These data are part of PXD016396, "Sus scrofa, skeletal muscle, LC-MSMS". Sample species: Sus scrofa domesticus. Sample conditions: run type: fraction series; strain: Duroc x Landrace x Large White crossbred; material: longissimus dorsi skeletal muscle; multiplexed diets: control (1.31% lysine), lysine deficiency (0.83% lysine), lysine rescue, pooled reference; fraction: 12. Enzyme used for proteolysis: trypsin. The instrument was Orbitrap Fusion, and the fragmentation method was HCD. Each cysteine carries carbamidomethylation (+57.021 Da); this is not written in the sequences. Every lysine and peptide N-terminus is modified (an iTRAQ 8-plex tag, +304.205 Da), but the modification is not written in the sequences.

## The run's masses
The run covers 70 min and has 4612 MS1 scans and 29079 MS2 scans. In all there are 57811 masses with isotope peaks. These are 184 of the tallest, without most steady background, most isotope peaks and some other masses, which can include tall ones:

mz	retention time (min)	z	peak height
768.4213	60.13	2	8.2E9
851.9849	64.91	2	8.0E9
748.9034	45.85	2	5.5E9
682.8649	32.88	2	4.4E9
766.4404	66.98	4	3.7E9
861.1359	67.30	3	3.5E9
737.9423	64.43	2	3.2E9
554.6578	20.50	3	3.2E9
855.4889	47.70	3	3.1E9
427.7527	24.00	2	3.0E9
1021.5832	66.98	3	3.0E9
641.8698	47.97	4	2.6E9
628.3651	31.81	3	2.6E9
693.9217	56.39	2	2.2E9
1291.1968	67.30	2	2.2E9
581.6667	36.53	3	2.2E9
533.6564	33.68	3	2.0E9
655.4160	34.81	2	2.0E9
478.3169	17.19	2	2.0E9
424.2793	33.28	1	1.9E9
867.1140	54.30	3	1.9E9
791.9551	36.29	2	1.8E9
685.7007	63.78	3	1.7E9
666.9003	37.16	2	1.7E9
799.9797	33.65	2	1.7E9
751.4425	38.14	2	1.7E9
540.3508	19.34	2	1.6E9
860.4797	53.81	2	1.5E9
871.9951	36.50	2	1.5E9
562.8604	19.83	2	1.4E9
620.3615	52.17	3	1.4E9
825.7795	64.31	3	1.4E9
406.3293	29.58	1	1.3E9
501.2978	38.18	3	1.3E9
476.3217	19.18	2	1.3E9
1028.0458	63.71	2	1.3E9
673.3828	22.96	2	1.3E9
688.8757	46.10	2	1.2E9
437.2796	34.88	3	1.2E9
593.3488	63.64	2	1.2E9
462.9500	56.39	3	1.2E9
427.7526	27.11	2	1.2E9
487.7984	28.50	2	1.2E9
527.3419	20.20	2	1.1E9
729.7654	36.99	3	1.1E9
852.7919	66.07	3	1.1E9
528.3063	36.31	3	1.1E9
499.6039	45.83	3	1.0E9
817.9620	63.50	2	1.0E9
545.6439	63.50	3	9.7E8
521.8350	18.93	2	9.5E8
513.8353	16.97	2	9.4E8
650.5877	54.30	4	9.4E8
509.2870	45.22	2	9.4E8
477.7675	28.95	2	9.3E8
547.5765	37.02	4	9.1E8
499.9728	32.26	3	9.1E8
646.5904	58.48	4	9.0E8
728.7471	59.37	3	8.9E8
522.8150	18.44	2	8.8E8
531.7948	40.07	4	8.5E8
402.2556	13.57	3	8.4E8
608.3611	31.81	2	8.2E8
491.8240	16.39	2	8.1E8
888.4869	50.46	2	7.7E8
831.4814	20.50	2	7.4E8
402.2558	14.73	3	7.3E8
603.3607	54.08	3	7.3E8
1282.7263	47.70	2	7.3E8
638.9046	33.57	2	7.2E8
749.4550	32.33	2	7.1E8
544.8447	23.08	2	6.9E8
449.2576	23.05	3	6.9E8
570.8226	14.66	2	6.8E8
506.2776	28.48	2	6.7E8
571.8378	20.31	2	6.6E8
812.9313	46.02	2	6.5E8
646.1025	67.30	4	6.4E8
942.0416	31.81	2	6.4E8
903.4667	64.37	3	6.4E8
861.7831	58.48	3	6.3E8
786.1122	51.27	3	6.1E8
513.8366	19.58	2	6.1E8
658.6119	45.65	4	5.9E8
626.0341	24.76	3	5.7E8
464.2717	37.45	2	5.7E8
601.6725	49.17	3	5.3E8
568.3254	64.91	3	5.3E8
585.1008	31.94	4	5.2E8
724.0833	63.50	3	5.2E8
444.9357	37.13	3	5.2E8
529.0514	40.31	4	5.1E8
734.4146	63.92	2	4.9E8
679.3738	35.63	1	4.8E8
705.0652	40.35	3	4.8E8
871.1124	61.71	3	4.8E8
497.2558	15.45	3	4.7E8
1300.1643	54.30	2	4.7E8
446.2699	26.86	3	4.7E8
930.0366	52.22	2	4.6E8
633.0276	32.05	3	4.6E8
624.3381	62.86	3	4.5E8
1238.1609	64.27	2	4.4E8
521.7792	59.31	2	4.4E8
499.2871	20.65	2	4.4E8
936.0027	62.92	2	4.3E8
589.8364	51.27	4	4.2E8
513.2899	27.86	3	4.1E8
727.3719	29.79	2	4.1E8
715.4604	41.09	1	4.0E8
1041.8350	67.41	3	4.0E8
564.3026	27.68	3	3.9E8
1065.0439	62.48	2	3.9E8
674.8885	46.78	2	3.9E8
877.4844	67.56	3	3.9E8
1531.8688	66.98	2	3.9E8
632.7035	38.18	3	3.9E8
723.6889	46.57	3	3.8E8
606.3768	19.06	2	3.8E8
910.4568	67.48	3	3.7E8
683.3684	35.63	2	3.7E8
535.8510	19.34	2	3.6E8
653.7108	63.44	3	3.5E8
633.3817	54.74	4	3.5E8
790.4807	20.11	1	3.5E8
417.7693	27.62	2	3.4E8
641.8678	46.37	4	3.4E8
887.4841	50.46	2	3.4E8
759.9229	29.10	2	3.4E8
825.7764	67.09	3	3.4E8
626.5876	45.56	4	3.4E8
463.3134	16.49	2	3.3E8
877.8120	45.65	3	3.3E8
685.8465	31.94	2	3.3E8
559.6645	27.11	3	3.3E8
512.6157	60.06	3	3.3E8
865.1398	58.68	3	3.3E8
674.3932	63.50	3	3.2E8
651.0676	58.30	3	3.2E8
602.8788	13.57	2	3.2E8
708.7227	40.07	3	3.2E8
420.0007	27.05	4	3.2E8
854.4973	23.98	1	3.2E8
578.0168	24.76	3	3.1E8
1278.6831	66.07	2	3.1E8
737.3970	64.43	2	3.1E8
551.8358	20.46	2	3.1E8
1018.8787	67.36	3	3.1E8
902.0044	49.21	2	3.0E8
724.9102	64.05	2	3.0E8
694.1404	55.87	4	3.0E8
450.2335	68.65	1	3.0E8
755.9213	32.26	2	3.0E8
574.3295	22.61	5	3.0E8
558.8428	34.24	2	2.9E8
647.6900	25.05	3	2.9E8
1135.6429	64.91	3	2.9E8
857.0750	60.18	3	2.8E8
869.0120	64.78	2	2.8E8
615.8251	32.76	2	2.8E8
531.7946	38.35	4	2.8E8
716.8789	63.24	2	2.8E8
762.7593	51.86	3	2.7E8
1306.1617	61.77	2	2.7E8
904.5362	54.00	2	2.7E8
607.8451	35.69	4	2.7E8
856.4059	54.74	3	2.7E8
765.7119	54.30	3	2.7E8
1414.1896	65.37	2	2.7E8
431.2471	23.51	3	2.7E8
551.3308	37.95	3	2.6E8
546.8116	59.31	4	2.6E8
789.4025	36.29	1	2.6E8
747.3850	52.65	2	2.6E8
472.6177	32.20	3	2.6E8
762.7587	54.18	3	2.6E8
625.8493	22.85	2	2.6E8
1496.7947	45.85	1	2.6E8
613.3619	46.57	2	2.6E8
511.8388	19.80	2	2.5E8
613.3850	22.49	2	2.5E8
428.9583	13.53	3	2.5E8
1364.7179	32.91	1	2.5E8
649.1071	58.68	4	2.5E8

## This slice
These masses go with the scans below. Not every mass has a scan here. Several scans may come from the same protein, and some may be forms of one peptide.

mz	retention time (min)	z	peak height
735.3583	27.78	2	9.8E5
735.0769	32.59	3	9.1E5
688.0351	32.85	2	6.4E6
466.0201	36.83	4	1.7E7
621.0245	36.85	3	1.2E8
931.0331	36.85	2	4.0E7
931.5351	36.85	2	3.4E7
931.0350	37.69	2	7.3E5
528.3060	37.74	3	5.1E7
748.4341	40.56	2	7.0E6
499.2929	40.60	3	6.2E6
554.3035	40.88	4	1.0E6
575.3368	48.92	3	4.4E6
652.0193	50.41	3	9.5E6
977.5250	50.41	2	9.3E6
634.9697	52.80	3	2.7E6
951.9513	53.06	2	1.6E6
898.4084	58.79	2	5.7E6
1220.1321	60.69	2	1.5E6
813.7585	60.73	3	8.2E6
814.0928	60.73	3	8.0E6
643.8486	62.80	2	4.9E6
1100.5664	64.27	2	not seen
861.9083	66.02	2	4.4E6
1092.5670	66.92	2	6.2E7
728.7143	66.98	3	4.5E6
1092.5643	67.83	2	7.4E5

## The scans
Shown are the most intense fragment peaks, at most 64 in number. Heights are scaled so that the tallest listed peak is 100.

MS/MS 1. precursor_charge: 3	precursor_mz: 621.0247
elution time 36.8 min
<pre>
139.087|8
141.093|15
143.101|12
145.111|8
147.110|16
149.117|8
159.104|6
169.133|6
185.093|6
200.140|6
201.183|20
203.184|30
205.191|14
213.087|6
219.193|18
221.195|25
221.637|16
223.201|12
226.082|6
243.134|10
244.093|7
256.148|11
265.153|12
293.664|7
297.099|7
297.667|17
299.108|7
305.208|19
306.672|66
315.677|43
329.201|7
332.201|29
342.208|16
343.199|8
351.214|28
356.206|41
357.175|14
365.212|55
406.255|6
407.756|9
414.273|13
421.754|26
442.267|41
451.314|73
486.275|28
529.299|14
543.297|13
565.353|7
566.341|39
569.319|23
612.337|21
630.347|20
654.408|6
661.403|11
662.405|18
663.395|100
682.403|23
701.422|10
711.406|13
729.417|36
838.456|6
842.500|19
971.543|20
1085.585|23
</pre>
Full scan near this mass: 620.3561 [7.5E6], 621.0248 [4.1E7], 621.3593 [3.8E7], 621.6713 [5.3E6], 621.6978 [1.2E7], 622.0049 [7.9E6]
Matched peaks: 451.31 is y1 +K, 566.34 is y2 +D, 663.40 is y3 +P, 332.20 is y3++, 442.27 is b1 +H, 221.64 is b1++, 529.30 is b2 +S, 265.15 is b2++, 630.35 is b3 +T, 315.68 is b3++, 729.42 is b4 +V, 365.21 is b4++, 842.50 is b5 +L, 421.75 is b5++, 971.54 is b6 +E, 486.28 is b6++, 1085.59 is b7 +N, 543.30 is b7++, 256.15 is b2-H2O++, 612.34 is b3-H2O, 306.67 is b3-H2O++, 711.41 is b4-H2O, 356.21 is b4-H2O++, 414.27 is a1, 701.42 is a4, 185.09 is internal-PD-CO, 213.09 is internal-PD, 226.08 is internal-EN-H2O, 243.13 is internal-LE, 244.09 is internal-EN, 357.18 is internal-LEN
Best hit: HSTVLENLPDK [0.99]
From: Serotransferrin (TF, P09571)

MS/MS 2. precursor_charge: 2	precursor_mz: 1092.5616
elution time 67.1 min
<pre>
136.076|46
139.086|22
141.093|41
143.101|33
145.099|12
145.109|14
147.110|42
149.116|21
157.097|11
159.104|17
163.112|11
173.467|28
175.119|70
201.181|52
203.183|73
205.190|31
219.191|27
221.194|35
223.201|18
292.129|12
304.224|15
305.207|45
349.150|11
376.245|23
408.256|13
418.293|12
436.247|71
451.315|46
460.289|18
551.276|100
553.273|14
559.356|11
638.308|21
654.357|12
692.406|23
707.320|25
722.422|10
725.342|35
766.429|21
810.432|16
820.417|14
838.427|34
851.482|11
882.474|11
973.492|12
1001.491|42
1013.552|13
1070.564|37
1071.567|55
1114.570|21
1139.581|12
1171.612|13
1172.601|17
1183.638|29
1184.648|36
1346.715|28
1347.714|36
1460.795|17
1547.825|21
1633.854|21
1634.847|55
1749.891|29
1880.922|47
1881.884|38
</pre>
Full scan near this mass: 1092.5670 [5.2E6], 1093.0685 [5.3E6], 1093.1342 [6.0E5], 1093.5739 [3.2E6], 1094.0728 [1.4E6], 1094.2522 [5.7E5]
Matched peaks: 175.12 is y1 +R, 460.29 is y4 +TAL, 559.36 is y5 +V, 722.42 is y6 +Y, 1013.55 is y8 +YQ, 1070.56 is y9 +G, 1183.64 is y10 +L, 1346.72 is y11 +Y, 1633.85 is y14 +SSL, 436.25 is b1 +M, 551.28 is b2 +D, 638.31 is b3 +S, 725.34 is b4 +S, 838.43 is b5 +L, 1001.49 is b6 +Y, 1114.57 is b7 +L, 1171.61 is b8 +G, 707.32 is b4-H2O, 820.42 is b5-H2O, 408.26 is a1, 810.43 is a5, 973.49 is a6, 349.15 is internal-GYQ, 136.08 is imm. Y, 1184.65 is y10 isotope, 1347.71 is y11 isotope
Best hit: MDSSLYLGYQYVTALR [0.99]
From: Serotransferrin (TF, P09571)

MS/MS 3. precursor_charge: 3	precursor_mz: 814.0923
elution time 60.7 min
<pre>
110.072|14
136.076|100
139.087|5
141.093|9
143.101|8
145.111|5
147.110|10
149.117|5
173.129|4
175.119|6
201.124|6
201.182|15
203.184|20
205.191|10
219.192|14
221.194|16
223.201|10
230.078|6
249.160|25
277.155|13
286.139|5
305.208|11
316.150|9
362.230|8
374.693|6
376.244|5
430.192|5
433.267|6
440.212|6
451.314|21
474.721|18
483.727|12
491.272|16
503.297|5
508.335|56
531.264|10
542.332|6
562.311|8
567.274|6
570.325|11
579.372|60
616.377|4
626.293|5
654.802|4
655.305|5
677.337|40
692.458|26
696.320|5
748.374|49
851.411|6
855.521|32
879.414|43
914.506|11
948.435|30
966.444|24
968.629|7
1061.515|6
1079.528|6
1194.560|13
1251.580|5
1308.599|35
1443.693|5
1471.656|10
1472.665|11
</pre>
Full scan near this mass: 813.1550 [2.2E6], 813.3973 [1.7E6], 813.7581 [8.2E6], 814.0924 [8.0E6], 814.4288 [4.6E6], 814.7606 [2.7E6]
Matched peaks: 451.31 is y1 +K, 508.34 is y2 +G, 579.37 is y3 +A, 692.46 is y4 +I, 855.52 is y5 +Y, 362.23 is b1 +G, 491.27 is b2 +E, 562.31 is b3 +A, 677.34 is b4 +D, 748.37 is b5 +A, 879.41 is b6 +M, 966.44 is b7 +S, 1079.53 is b8 +L, 1194.56 is b9 +D, 1251.58 is b10 +G, 1308.60 is b11 +G, 1471.66 is b12 +Y, 948.44 is b7-H2O, 1061.52 is b8-H2O, 173.13 is internal-SL-CO, 201.12 is internal-SL, 230.08 is internal-DGG, 249.16 is internal-YI-CO, 277.16 is internal-YI, 286.14 is internal-LDG, 316.15 is internal-SLD, 440.21 is internal-YIY, 136.08 is imm. Y, 305.21 is intact tag, 1472.67 is b12 isotope
Best hit: GEADAMSLDGGYIYIAGK as its M+1 isotope [0.99]
From: Serotransferrin (TF, P09571)

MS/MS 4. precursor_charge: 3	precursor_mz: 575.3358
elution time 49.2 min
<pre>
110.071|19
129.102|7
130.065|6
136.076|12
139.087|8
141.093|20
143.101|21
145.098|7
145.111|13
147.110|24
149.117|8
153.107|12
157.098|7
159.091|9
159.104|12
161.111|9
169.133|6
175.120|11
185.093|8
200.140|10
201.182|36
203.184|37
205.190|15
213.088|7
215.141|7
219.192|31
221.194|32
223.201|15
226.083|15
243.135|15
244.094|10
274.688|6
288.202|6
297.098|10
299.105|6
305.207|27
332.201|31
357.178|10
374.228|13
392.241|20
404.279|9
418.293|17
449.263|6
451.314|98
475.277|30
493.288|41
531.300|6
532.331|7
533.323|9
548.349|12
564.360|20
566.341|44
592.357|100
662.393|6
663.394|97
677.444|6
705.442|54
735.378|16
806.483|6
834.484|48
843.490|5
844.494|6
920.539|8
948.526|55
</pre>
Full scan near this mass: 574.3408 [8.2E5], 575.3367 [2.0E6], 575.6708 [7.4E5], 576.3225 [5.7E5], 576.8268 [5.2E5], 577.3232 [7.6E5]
Relative to scan 1, the neutral mass is about 137.07 Da lighter. Shared peaks include that scan's y1, y2, y3 and y3++. Shifted by that mass: scan 1's b2 to 392.24 (b1 here), b3 to 493.29 (b2 here), b4 to 592.36 (b3 here), b5 to 705.44 (b4 here), b6 to 834.48 (b5 here).
Matched peaks: 451.31 is y1 +K, 566.34 is y2 +D, 663.39 is y3 +P, 332.20 is y3++, 392.24 is b1 +S, 493.29 is b2 +T, 592.36 is b3 +V, 705.44 is b4 +L, 834.48 is b5 +E, 948.53 is b6 +N, 475.28 is b2-H2O, 564.36 is a3, 677.44 is a4, 806.48 is a5, 243.14 is internal-LE, 357.18 is internal-LEN
Best hit: STVLENLPDK [0.99]
From: Serotransferrin (TF, P09571)

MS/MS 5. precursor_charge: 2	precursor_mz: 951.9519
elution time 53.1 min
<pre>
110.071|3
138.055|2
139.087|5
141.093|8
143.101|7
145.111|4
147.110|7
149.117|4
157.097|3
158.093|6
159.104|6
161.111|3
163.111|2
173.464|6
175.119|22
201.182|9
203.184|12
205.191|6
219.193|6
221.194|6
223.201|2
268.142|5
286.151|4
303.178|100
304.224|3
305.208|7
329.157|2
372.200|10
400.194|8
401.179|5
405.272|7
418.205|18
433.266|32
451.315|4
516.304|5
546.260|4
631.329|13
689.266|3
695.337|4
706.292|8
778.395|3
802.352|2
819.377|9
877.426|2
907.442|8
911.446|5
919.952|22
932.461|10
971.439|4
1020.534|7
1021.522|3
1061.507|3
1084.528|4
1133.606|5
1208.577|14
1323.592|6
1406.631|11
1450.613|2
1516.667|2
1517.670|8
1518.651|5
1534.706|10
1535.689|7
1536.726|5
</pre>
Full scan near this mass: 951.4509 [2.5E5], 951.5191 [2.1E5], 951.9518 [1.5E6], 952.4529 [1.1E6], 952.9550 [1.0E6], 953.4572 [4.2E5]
Matched peaks: 175.12 is y1 +R, 303.18 is y3 +GA, 418.21 is y4 +N(deam), 546.26 is y5 +Q, 706.29 is y6 +C, 819.38 is y7 +L, 932.46 is y8 +L, 1061.51 is y9 +E, 1208.58 is y10 +F, 1323.59 is y11 +D, 433.27 is b1 +Q, 695.34 is b3 +M(ox)D, 971.44 is b5 +FE, 1084.53 is b6 +L, 158.09 is y1-NH3, 286.15 is y3-NH3, 400.19 is y4-H2O, 401.18 is y4-NH3, 689.27 is y6-NH3, 802.35 is y7-NH3, 1406.63 is y12-CH4SO, 516.30 is b2-CH4SO, 907.44 is b5-CH4SO, 1020.53 is b6-CH4SO, 1133.61 is b7-CH4SO, 1536.73 is b10-CH4SO, 405.27 is a1, 919.95 is parent-CH4SO++
Best hit: QM(ox)DFELLCQN(deam)GAR [0.99]
From: Serotransferrin (TF, P09571)

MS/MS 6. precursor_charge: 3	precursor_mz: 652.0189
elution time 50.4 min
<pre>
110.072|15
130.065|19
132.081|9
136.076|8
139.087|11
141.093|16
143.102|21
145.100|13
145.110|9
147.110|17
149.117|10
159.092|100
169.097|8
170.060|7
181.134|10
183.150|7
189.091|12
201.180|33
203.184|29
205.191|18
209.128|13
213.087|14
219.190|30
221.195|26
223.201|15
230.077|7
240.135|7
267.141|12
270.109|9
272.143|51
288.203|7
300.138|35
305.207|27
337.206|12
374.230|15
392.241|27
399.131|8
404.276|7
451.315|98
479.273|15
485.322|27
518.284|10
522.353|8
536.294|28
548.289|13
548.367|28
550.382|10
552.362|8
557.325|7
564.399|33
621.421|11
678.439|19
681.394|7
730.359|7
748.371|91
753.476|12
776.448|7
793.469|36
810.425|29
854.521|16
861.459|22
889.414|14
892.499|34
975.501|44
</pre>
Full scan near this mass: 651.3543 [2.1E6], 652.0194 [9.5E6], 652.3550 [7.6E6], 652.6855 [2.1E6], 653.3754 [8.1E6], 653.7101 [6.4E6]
Matched peaks: 451.32 is y1 +K, 564.40 is y2 +L, 678.44 is y3 +N, 793.47 is y4 +N(deam), 392.24 is b1 +S, 479.27 is b2 +S, 536.29 is b3 +G, 748.37 is b5 +PD, 861.46 is b6 +L, 975.50 is b7 +N, 518.28 is b3-H2O, 730.36 is b5-H2O, 213.09 is internal-PD, 230.08 is internal-N(deam)N, 270.11 is internal-GPD, 159.09 is imm. W, 305.21 is intact tag
Best hit: SSGPDLNWN(deam)NLK [0.85]
From: Serotransferrin (TF, P09571)

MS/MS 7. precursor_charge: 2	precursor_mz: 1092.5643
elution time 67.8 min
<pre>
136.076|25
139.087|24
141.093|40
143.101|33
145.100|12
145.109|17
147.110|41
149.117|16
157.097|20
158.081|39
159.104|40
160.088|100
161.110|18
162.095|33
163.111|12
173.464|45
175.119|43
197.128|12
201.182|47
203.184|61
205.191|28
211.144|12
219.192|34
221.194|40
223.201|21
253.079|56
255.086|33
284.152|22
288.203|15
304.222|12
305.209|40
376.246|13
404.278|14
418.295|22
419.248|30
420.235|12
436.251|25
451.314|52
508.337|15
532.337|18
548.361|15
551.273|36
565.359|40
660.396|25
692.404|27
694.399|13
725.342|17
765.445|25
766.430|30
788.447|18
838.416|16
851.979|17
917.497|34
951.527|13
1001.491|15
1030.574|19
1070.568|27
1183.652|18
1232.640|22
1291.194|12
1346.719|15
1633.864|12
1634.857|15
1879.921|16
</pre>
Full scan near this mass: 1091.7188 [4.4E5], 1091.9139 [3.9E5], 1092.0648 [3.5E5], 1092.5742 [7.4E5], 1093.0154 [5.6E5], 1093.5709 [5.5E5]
Same precursor as scan 2. The peaks in common include scan 2's b4, b5, b6, y1, y9, y10, y11 and y14.
Matched peaks: 175.12 is y1 +R, 288.20 is y2 +L, 1070.57 is y9, 1183.65 is y10 +L, 1346.72 is y11 +Y, 1633.86 is y14 +SSL, 436.25 is b1 +M, 551.27 is b2 +D, 725.34 is b4 +SS, 838.42 is b5 +L, 1001.49 is b6 +Y, 1879.92 is b14-NH3, 136.08 is imm. Y, 1634.86 is y14 isotope
Best hit: MDSSLYLGYQYVTALR [0.99]
From: Serotransferrin (TF, P09571)

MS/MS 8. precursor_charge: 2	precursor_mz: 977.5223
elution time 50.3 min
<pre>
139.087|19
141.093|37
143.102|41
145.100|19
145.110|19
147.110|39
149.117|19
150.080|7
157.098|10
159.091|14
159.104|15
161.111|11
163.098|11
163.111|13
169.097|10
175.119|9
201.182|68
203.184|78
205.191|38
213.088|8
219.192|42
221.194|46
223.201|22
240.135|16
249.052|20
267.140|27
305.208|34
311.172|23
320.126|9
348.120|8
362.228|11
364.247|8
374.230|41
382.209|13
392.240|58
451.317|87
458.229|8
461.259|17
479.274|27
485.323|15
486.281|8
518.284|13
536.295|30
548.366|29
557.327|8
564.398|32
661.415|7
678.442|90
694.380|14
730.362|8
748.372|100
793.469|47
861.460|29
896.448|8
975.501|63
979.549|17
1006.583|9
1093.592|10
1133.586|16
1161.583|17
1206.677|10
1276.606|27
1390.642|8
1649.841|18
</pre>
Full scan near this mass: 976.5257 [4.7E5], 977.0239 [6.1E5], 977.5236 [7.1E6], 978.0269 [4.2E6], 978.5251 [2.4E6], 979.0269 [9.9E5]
The same neutral mass as scan 6, at another charge and at about the same time. Recurring here: that scan's b3, b5, b6, b7, y1, y2, y3 and y4.
Matched peaks: 451.32 is y1 +K, 564.40 is y2 +L, 678.44 is y3 +N, 793.47 is y4 +N(deam), 979.55 is y5 +W, 1093.59 is y6 +N, 1206.68 is y7 +L, 392.24 is b1 +S, 479.27 is b2 +S, 536.30 is b3 +G, 748.37 is b5 +PD, 861.46 is b6 +L, 975.50 is b7 +N, 1161.58 is b8 +W, 1276.61 is b9 +N(deam), 1390.64 is b10 +N, 661.42 is y3-NH3, 461.26 is b2-H2O, 518.28 is b3-H2O, 730.36 is b5-H2O, 364.25 is a1, 1133.59 is a8, 213.09 is internal-PD, 159.09 is imm. W
Best hit: SSGPDLNWN(deam)NLK [0.99]
From: Serotransferrin (TF, P09571)

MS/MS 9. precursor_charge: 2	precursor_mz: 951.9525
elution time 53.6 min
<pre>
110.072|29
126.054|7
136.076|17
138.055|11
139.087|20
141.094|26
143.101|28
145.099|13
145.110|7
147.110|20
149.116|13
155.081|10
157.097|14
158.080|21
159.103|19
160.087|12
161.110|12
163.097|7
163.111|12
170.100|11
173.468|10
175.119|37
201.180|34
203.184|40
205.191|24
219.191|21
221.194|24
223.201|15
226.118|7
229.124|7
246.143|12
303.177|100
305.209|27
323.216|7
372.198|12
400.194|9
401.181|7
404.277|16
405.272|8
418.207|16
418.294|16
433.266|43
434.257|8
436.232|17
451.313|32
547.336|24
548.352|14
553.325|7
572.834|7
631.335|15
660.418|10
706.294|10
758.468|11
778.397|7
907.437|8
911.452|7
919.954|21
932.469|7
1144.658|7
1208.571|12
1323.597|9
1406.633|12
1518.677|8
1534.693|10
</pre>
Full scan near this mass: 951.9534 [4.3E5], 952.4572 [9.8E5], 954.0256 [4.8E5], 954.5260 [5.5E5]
The same precursor as scan 5 and at about the same time. The peaks in common include that scan's b1, y1, y3, y4, y6, y8, y10 and y11.
Matched peaks: 175.12 is y1 +R, 303.18 is y3 +GA, 418.21 is y4 +N(deam), 706.29 is y6 +CQ, 932.47 is y8 +LL, 1208.57 is y10 +FE, 1323.60 is y11 +D, 433.27 is b1 +Q, 400.19 is y4-H2O, 401.18 is y4-NH3, 1406.63 is y12-CH4SO, 631.34 is b3-CH4SO, 405.27 is a1, 919.95 is parent-CH4SO++
Best hit: QM(ox)DFELLCQN(deam)GAR [0.99]
From: Serotransferrin (TF, P09571)

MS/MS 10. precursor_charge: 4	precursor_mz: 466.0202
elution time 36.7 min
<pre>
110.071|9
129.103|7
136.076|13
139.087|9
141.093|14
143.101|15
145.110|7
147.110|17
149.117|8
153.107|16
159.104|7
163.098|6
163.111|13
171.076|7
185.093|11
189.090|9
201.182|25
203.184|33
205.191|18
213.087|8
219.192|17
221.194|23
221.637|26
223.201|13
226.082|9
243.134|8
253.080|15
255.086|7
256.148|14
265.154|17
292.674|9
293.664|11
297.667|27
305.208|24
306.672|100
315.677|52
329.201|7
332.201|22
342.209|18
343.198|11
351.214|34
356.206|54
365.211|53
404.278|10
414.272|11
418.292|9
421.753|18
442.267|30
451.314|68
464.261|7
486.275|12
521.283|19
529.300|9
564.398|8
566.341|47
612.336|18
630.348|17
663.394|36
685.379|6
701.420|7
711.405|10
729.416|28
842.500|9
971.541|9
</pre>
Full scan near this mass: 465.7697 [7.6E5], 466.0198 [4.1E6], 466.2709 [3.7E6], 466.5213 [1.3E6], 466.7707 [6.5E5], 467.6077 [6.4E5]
The same neutral mass as scan 1, at another charge and at about the same time. The peaks in common include scan 1's b5, b5++, b6, b6++, y1, y2, y3 and y3++.
Matched peaks: 451.31 is y1 +K, 566.34 is y2 +D, 663.39 is y3 +P, 332.20 is y3++, 442.27 is b1 +H, 221.64 is b1++, 529.30 is b2 +S, 265.15 is b2++, 630.35 is b3 +T, 315.68 is b3++, 729.42 is b4 +V, 365.21 is b4++, 842.50 is b5 +L, 421.75 is b5++, 971.54 is b6 +E, 486.28 is b6++, 256.15 is b2-H2O++, 612.34 is b3-H2O, 306.67 is b3-H2O++, 711.41 is b4-H2O, 356.21 is b4-H2O++, 414.27 is a1, 701.42 is a4, 185.09 is internal-PD-CO, 213.09 is internal-PD, 243.13 is internal-LE, 110.07 is imm. H
Best hit: HSTVLENLPDK [0.99]
From: Serotransferrin (TF, P09571)

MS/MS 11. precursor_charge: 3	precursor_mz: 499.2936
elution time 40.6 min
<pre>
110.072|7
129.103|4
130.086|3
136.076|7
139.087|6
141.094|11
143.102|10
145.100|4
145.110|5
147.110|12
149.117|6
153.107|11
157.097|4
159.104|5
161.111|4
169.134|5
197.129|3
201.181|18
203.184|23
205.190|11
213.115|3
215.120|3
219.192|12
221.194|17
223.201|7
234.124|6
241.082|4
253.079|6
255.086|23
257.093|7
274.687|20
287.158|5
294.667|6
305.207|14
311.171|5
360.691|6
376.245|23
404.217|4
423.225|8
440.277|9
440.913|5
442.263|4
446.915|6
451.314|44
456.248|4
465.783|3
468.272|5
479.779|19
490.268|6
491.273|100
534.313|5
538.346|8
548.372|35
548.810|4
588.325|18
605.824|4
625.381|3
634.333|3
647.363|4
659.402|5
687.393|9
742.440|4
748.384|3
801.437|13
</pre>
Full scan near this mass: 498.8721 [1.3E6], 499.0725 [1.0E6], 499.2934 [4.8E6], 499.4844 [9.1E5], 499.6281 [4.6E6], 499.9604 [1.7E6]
Matched peaks: 451.31 is y1 +K, 548.37 is y2 +P, 274.69 is y2++, 376.25 is b1 +A, 491.27 is b2 +D, 588.33 is b3 +P, 687.39 is b4 +V, 801.44 is b5 +N, 659.40 is a4, 311.17 is internal-PVN
Best hit: ADPVNFPK [0.99]
From: Serotransferrin (TF, P09571)

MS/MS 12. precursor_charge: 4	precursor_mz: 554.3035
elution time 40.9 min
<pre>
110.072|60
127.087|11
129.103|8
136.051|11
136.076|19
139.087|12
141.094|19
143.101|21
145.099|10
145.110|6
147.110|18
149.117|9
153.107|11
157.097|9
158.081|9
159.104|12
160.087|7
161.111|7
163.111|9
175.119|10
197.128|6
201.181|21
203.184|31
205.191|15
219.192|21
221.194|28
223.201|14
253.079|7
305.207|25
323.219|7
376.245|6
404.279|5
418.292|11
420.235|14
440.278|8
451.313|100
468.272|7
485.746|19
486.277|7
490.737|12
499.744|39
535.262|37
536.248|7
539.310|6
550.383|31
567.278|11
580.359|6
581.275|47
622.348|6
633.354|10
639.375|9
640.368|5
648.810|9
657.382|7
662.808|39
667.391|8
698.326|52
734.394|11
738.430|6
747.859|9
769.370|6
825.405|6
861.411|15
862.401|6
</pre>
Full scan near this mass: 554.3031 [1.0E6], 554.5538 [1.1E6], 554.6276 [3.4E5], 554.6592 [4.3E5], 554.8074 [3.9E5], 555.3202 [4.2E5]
Matched peaks: 451.31 is y1 +K, 550.38 is y2 +V, 420.24 is b1 +D, 535.26 is b2 +D, 861.41 is b5 +PQT, 499.74 is b6++ +H, 581.28 is b7++ +Y, 662.81 is b8++ +Y, 698.33 is b9++ +A, 747.86 is b10++ +V, 490.74 is b6-H2O++, 110.07 is imm. H, 136.08 is imm. Y
Best hit: DDPQTHYYAVAVVK [0.99]
From: Serotransferrin (TF, P09571) (or a close relative)

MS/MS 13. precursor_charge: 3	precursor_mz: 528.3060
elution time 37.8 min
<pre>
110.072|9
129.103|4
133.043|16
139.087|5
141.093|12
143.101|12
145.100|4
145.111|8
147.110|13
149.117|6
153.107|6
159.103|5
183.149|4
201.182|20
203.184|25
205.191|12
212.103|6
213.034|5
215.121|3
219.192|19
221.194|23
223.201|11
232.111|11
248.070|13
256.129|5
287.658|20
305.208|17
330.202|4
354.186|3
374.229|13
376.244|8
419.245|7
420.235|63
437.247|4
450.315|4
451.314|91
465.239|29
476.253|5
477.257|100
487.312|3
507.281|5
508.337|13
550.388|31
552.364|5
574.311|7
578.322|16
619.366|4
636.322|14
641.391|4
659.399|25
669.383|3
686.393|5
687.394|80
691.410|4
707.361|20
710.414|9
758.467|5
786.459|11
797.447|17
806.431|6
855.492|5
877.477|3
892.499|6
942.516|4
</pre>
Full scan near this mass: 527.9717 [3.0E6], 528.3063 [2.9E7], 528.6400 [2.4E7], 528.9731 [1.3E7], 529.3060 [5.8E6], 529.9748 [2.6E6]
Matched peaks: 451.31 is y1 +K, 550.39 is y2 +V, 710.41 is y3 +C, 797.45 is y4 +S, 420.24 is b1 +N(deam), 477.26 is b2 +G, 574.31 is b3 +P, 687.39 is b4 +L, 786.46 is b5 +V, 669.38 is b4-H2O, 855.49 is b6-H2O, 659.40 is a4, 758.47 is a5, 248.07 is internal-SC, 133.04 is imm. C(cam)
Best hit: N(deam)GPLVSCVK [0.99]
From: Serotransferrin (TF, P09571)

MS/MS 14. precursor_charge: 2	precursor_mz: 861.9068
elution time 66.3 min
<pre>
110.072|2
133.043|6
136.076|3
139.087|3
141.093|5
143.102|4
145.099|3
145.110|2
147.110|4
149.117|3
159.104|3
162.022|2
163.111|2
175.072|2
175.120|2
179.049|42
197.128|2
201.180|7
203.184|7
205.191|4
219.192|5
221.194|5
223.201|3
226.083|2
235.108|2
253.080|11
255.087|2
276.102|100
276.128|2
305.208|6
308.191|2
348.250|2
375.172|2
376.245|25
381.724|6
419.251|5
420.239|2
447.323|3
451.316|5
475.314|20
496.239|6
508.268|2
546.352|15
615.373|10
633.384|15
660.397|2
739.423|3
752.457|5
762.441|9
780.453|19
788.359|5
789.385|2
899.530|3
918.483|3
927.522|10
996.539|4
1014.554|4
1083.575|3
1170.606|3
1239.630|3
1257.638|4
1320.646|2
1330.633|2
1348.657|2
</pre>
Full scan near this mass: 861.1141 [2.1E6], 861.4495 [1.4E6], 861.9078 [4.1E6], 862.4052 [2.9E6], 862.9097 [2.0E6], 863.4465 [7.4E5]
Matched peaks: 179.05 is y1 +C, 276.10 is y2 +P, 375.17 is y3 +V, 376.25 is b1 +A, 475.31 is b2 +V, 546.35 is b3 +A, 633.38 is b4 +S, 780.45 is b5 +F, 927.52 is b6 +F, 1014.55 is b7 +S, 1348.66 is b10 +SSC, 615.37 is b4-H2O, 762.44 is b5-H2O, 996.54 is b7-H2O, 1083.58 is b8-H2O, 1170.61 is b9-H2O, 1330.63 is b10-H2O, 348.25 is a1, 447.32 is a2, 752.46 is a5, 899.53 is a6, 1320.65 is a10, 175.07 is internal-SS, 197.13 is internal-VP, 235.11 is internal-SF, 133.04 is imm. C(cam)
Best hit: AVASFFSSSCVPC [0.99]
From: Serotransferrin (TF, P09571)

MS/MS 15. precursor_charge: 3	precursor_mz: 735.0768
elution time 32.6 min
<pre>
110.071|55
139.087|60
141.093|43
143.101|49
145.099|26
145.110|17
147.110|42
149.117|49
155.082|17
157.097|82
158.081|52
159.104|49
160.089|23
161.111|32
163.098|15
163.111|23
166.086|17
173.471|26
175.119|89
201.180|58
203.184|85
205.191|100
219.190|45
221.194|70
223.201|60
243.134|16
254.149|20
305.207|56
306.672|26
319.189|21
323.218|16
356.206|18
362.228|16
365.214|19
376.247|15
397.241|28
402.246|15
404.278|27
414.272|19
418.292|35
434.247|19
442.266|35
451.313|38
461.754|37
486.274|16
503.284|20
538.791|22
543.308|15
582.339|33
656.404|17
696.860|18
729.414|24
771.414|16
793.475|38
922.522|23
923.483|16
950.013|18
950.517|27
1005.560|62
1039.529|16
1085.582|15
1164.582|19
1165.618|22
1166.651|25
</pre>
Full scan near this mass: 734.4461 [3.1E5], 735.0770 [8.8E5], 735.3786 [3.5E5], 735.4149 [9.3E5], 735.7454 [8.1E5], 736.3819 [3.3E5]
Compared with scan 1, the neutral mass is about 342.16 Da heavier. Shared peaks include scan 1's b1, b4, b4++, b6++, b7 and b7++. Shifted by that mass, divided by the ion's charge: that scan's y1 to 793.48 (y4 here), y3 to 1005.56 (y6 here), y3++ to 503.28 (y6++ here).
Matched peaks: 175.12 is y1 +R, 793.48 is y4 +KAD, 397.24 is y4++, 1005.56 is y6 +PD, 503.28 is y6++, 442.27 is b1 +H, 729.41 is b4 +STV, 365.21 is b4++, 486.27 is b6++ +LE, 1085.58 is b7 +N, 543.31 is b7++, 306.67 is b3-H2O++, 356.21 is b4-H2O++, 696.86 is b10-H2O++, 414.27 is a1, 110.07 is imm. H
Best hit: HSTVLENLPDKADR [0.99]
From: Serotransferrin (TF, P09571)

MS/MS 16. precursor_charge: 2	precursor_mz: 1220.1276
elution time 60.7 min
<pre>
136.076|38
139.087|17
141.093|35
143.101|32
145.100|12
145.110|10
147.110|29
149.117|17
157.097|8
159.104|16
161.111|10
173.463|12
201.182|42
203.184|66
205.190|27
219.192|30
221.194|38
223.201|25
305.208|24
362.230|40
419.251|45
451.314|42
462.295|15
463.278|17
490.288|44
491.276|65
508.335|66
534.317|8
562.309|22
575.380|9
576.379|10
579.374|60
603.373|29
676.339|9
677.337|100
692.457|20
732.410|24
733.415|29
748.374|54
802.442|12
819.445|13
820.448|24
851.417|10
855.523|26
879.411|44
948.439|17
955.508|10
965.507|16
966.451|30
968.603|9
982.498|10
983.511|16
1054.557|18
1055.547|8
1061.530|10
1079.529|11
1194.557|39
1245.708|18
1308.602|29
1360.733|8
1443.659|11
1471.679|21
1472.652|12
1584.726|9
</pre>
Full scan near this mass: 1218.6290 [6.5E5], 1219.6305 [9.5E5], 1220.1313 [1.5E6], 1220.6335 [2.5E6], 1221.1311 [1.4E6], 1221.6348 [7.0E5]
Matched peaks: 451.31 is y1 +K, 508.34 is y2 +G, 579.37 is y3 +A, 692.46 is y4 +I, 855.52 is y5 +Y, 968.60 is y6 +I, 1245.71 is y9 +GGY, 1360.73 is y10 +D, 362.23 is b1 +G, 491.28 is b2 +E, 562.31 is b3 +A, 677.34 is b4 +D, 748.37 is b5 +A, 879.41 is b6 +M, 966.45 is b7 +S, 1079.53 is b8 +L, 1194.56 is b9 +D, 1308.60 is b11 +GG, 1471.68 is b12 +Y, 1584.73 is b13 +I, 948.44 is b7-H2O, 1061.53 is b8-H2O, 463.28 is a2, 534.32 is a3, 851.42 is a6, 1443.66 is a12, 136.08 is imm. Y
Best hit: GEADAMSLDGGYIYIAGK [0.85]; else GEADAMSLDGGYLYIAGK [0.15]
From: Serotransferrin (TF, P09571)

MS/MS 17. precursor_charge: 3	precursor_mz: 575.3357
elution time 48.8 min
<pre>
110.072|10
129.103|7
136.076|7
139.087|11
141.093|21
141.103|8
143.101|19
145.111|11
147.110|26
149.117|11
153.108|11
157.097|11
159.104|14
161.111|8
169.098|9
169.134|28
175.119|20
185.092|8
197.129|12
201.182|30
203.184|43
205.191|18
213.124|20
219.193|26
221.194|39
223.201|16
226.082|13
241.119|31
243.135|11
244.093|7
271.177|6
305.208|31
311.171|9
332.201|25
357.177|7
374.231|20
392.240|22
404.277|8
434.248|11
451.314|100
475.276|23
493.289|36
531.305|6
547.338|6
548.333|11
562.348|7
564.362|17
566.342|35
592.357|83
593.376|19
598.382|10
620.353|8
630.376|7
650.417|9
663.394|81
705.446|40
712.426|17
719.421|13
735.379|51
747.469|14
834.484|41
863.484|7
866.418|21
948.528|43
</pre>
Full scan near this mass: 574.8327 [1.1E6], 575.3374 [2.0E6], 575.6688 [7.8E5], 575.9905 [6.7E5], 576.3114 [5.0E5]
The same precursor as scan 4 and at about the same time. Shared peaks include that scan's b3, b4, b5, b6, y1, y2, y3 and y3++.
Matched peaks: 451.31 is y1 +K, 566.34 is y2 +D, 663.39 is y3 +P, 332.20 is y3++, 392.24 is b1 +S, 493.29 is b2 +T, 592.36 is b3 +V, 705.45 is b4 +L, 834.48 is b5 +E, 948.53 is b6 +N, 548.33 is y2-H2O, 475.28 is b2-H2O, 564.36 is a3, 226.08 is internal-EN-H2O, 244.09 is internal-EN, 357.18 is internal-LEN
Best hit: STVLENLPDK [0.99]
From: Serotransferrin (TF, P09571)

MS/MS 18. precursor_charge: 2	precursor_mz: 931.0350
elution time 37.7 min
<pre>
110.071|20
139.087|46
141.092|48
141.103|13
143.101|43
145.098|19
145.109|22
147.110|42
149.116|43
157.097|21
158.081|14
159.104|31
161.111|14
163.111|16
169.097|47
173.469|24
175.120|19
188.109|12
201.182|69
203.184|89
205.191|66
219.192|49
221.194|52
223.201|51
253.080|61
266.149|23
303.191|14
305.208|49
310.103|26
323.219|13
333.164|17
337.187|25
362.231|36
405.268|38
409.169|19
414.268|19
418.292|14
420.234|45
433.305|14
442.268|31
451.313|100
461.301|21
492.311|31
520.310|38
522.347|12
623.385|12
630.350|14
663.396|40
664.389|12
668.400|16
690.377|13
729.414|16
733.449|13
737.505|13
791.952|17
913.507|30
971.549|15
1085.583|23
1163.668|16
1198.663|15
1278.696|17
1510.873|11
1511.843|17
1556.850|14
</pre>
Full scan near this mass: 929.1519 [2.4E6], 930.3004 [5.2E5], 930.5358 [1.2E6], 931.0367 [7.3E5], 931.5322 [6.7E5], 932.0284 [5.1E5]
The same neutral mass as scan 1, at another charge. The peaks in common include scan 1's b1, b3, b4, b6, b7, y1 and y3.
Matched peaks: 451.31 is y1 +K, 663.40 is y3 +PD, 442.27 is b1 +H, 630.35 is b3 +ST, 729.41 is b4 +V, 971.55 is b6 +LE, 1085.58 is b7 +N, 1198.66 is b8 +L, 433.31 is y1-H2O, 1278.70 is b9-NH3, 414.27 is a1, 110.07 is imm. H
Best hit: HSTVLENLPDK [0.99]
From: Serotransferrin (TF, P09571)

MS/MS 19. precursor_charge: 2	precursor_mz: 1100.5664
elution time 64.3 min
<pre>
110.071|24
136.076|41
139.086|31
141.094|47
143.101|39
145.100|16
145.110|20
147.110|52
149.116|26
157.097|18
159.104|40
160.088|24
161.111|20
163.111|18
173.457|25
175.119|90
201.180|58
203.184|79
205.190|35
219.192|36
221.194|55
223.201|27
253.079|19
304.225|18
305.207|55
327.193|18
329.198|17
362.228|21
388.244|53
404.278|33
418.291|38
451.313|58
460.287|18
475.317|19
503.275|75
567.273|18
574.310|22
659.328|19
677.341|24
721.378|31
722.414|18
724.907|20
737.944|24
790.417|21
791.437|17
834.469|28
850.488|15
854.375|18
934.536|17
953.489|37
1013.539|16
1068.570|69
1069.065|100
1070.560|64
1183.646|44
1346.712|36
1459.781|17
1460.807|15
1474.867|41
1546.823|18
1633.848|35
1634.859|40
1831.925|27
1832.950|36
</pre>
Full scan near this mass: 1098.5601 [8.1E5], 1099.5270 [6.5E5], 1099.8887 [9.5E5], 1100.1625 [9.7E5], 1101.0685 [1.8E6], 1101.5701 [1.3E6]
Compared with scan 7, the neutral mass is about 16.00 Da heavier. The peaks in common include scan 7's y1, y9, y10, y11 and y14. Shifted by that mass: that scan's b2 to 567.27.
Matched peaks: 175.12 is y1 +R, 460.29 is y4 +TAL, 722.41 is y6 +YV, 850.49 is y7 +Q, 1013.54 is y8 +Y, 1070.56 is y9 +G, 1183.65 is y10 +L, 1346.71 is y11 +Y, 1459.78 is y12 +L, 1546.82 is y13 +S, 1633.85 is y14 +S, 567.27 is b2 +M(ox)D, 503.28 is b2-CH4SO, 677.34 is b4-CH4SO, 790.42 is b5-CH4SO, 953.49 is b6-CH4SO, 1068.57 is parent-CH4SO++, 136.08 is imm. Y, 1069.07 is parent-CH4SO++ isotope, 1634.86 is y14 isotope
Best hit: M(ox)DSSLYLGYQYVTALR [0.99]
From: Serotransferrin (TF, P09571)

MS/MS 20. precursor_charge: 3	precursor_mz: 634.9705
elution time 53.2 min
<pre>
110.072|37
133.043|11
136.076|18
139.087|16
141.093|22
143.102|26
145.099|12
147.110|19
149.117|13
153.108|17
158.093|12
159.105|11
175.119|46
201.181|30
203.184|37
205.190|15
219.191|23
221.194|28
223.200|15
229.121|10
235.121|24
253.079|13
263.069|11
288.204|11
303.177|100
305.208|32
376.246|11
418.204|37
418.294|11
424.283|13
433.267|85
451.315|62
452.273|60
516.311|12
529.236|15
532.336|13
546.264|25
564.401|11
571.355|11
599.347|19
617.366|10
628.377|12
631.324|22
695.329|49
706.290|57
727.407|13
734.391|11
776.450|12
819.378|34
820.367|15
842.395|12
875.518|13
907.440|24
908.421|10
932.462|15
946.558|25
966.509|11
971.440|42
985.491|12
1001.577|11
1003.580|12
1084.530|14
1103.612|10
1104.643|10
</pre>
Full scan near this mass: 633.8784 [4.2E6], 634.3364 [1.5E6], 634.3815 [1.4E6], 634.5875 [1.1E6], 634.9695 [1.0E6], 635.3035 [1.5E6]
Same neutral mass as scan 5, at another charge and at about the same time. The peaks in common include that scan's b6, y1, y3, y4, y5, y6, y7 and y8.
Matched peaks: 175.12 is y1 +R, 303.18 is y3 +GA, 418.20 is y4 +N(deam), 546.26 is y5 +Q, 706.29 is y6 +C, 819.38 is y7 +L, 932.46 is y8 +L, 433.27 is b1 +Q, 695.33 is b3 +M(ox)D, 842.40 is b4 +F, 971.44 is b5 +E, 1084.53 is b6 +L, 158.09 is y1-NH3, 529.24 is y5-NH3, 516.31 is b2-CH4SO, 907.44 is b5-CH4SO, 133.04 is imm. C(cam)
Best hit: QM(ox)DFELLCQN(deam)GAR [0.99]
From: Serotransferrin (TF, P09571)

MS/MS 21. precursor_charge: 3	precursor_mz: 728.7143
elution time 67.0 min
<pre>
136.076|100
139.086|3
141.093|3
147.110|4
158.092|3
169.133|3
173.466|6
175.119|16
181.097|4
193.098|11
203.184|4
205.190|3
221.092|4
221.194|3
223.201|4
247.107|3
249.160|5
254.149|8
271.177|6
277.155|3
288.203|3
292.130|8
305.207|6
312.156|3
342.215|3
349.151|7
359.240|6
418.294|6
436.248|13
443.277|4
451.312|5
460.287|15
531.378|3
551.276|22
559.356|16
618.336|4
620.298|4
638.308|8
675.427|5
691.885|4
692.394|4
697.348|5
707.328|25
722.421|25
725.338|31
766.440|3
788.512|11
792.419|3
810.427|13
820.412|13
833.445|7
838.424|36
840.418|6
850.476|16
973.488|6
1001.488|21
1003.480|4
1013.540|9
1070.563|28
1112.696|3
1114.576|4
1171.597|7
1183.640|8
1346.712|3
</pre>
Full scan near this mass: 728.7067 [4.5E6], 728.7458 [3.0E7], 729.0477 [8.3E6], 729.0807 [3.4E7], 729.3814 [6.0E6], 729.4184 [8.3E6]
Same neutral mass as scan 7, in a different charge state. The peaks in common include scan 7's b4, b5, b6, y1, y2, y9, y10 and y11.
Matched peaks: 175.12 is y1 +R, 288.20 is y2 +L, 359.24 is y3 +A, 460.29 is y4 +T, 559.36 is y5 +V, 722.42 is y6 +Y, 850.48 is y7 +Q, 1013.54 is y8 +Y, 1070.56 is y9 +G, 1183.64 is y10 +L, 1346.71 is y11 +Y, 436.25 is b1 +M, 551.28 is b2 +D, 638.31 is b3 +S, 725.34 is b4 +S, 838.42 is b5 +L, 1001.49 is b6 +Y, 1114.58 is b7 +L, 1171.60 is b8 +G, 158.09 is y1-NH3, 271.18 is y2-NH3, 342.22 is y3-NH3, 833.45 is y7-NH3, 620.30 is b3-H2O, 707.33 is b4-H2O, 820.41 is b5-H2O, 697.35 is a4, 810.43 is a5, 193.10 is internal-GY-CO, 221.09 is internal-GY, 249.16 is internal-LY-CO, 277.16 is internal-LY, 292.13 is internal-YQ, 349.15 is internal-GYQ, 136.08 is imm. Y
Best hit: MDSSLYLGYQYVTALR [0.99]
From: Serotransferrin (TF, P09571)

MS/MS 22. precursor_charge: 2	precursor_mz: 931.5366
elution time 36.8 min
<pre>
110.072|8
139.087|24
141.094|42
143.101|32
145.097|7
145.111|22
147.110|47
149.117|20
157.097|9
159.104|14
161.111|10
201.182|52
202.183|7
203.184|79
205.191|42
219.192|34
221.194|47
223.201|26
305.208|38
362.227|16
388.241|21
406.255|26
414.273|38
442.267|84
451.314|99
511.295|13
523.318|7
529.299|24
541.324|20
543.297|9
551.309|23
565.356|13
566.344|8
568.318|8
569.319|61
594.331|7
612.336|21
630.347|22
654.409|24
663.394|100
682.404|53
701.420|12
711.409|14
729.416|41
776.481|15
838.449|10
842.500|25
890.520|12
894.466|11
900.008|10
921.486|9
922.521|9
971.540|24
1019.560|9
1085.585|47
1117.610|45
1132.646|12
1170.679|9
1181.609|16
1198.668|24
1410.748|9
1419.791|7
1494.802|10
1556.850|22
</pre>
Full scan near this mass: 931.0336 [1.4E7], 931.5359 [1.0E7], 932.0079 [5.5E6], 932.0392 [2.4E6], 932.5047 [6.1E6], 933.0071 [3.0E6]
Matched peaks: 451.31 is y1 +K, 566.34 is y2 +D, 663.39 is y3 +P, 776.48 is y4 +L, 890.52 is y5 +N, 1019.56 is y6 +E, 1132.65 is y7 +L, 1419.79 is y10 +STV, 442.27 is b1 +H, 529.30 is b2 +S, 630.35 is b3 +T, 729.42 is b4 +V, 842.50 is b5 +L, 971.54 is b6 +E, 1085.59 is b7 +N, 543.30 is b7++, 1198.67 is b8 +L, 1410.75 is b10 +PD, 511.30 is b2-H2O, 612.34 is b3-H2O, 711.41 is b4-H2O, 414.27 is a1, 701.42 is a4, 1170.68 is a8, 922.52 is parent-NH3++, 110.07 is imm. H
Best hit: HSTVLENLPDK as its M+1 isotope [0.99]
From: Serotransferrin (TF, P09571)

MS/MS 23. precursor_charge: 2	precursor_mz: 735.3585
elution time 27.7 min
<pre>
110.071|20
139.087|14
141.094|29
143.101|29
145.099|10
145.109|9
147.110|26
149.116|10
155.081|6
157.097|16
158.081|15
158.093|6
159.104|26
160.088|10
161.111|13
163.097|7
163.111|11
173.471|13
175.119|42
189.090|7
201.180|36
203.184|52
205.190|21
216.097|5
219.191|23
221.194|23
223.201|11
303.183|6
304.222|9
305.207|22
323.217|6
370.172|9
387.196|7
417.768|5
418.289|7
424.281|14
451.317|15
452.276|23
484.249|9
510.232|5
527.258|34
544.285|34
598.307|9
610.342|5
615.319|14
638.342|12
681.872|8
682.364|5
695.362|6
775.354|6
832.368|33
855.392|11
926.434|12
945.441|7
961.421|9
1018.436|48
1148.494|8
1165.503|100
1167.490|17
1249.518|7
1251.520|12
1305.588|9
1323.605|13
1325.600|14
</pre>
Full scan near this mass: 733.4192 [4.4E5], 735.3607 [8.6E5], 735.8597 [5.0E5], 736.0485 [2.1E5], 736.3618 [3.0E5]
Matched peaks: 175.12 is y1 +R, 303.18 is y2 +Q, 544.29 is y5 +PGS, 615.32 is y6 +A, 775.35 is y7 +C, 832.37 is y8 +G, 961.42 is y9 +E, 1018.44 is y10 +G, 452.28 is b1 +F, 638.34 is b3 +GE, 695.36 is b4 +G, 855.39 is b5 +C, 926.43 is b6 +A, 158.09 is y1-NH3, 527.26 is y5-NH3, 424.28 is a1, 610.34 is a3, 370.17 is internal-PGSQ
Best hit: FGEGCAPGSQR [0.99]
From: Serotransferrin (TF, P09571)

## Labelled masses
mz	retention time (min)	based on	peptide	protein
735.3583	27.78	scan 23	FGEGCAPGSQR	TF
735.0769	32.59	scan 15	HSTVLENLPDKADR	TF
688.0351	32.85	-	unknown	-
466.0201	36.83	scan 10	HSTVLENLPDK	TF
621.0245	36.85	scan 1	HSTVLENLPDK	TF
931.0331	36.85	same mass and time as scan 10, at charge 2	HSTVLENLPDK	TF
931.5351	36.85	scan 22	HSTVLENLPDK as its M+1 isotope	TF
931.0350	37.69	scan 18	HSTVLENLPDK	TF
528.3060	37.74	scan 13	N(deam)GPLVSCVK	TF
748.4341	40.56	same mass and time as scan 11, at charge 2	ADPVNFPK	TF
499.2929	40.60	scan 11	ADPVNFPK	TF
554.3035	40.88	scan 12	DDPQTHYYAVAVVK	TF (or a close relative)
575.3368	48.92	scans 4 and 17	STVLENLPDK	TF
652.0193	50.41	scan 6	SSGPDLNWN(deam)NLK	TF
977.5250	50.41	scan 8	SSGPDLNWN(deam)NLK	TF
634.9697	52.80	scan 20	QM(ox)DFELLCQN(deam)GAR	TF
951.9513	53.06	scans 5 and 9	QM(ox)DFELLCQN(deam)GAR	TF
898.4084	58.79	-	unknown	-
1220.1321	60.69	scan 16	GEADAMSLDGGYIYIAGK	TF
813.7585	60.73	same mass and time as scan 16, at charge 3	GEADAMSLDGGYIYIAGK	TF
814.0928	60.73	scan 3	GEADAMSLDGGYIYIAGK as its M+1 isotope	TF
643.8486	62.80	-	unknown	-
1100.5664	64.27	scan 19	M(ox)DSSLYLGYQYVTALR	TF
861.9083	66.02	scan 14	AVASFFSSSCVPC	TF
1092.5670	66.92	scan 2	MDSSLYLGYQYVTALR	TF
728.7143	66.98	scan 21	MDSSLYLGYQYVTALR	TF
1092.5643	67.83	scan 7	MDSSLYLGYQYVTALR	TF

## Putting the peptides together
- Scans 1, 2, 3, 4, 5, 6, 7, 8, 9, 10, 11, 12, 13, 14, 15, 16, 17, 18, 19, 20, 21, 22 and 23: 12 peptides of Serotransferrin (TF, P09571). These scans cover residues 32-40, 88-101, 148-168, 211-224, 313-328, 388-405, 440-451, 486-496 and 565-577 of its 696 residues. 1 of the peptides could also come from a close relative.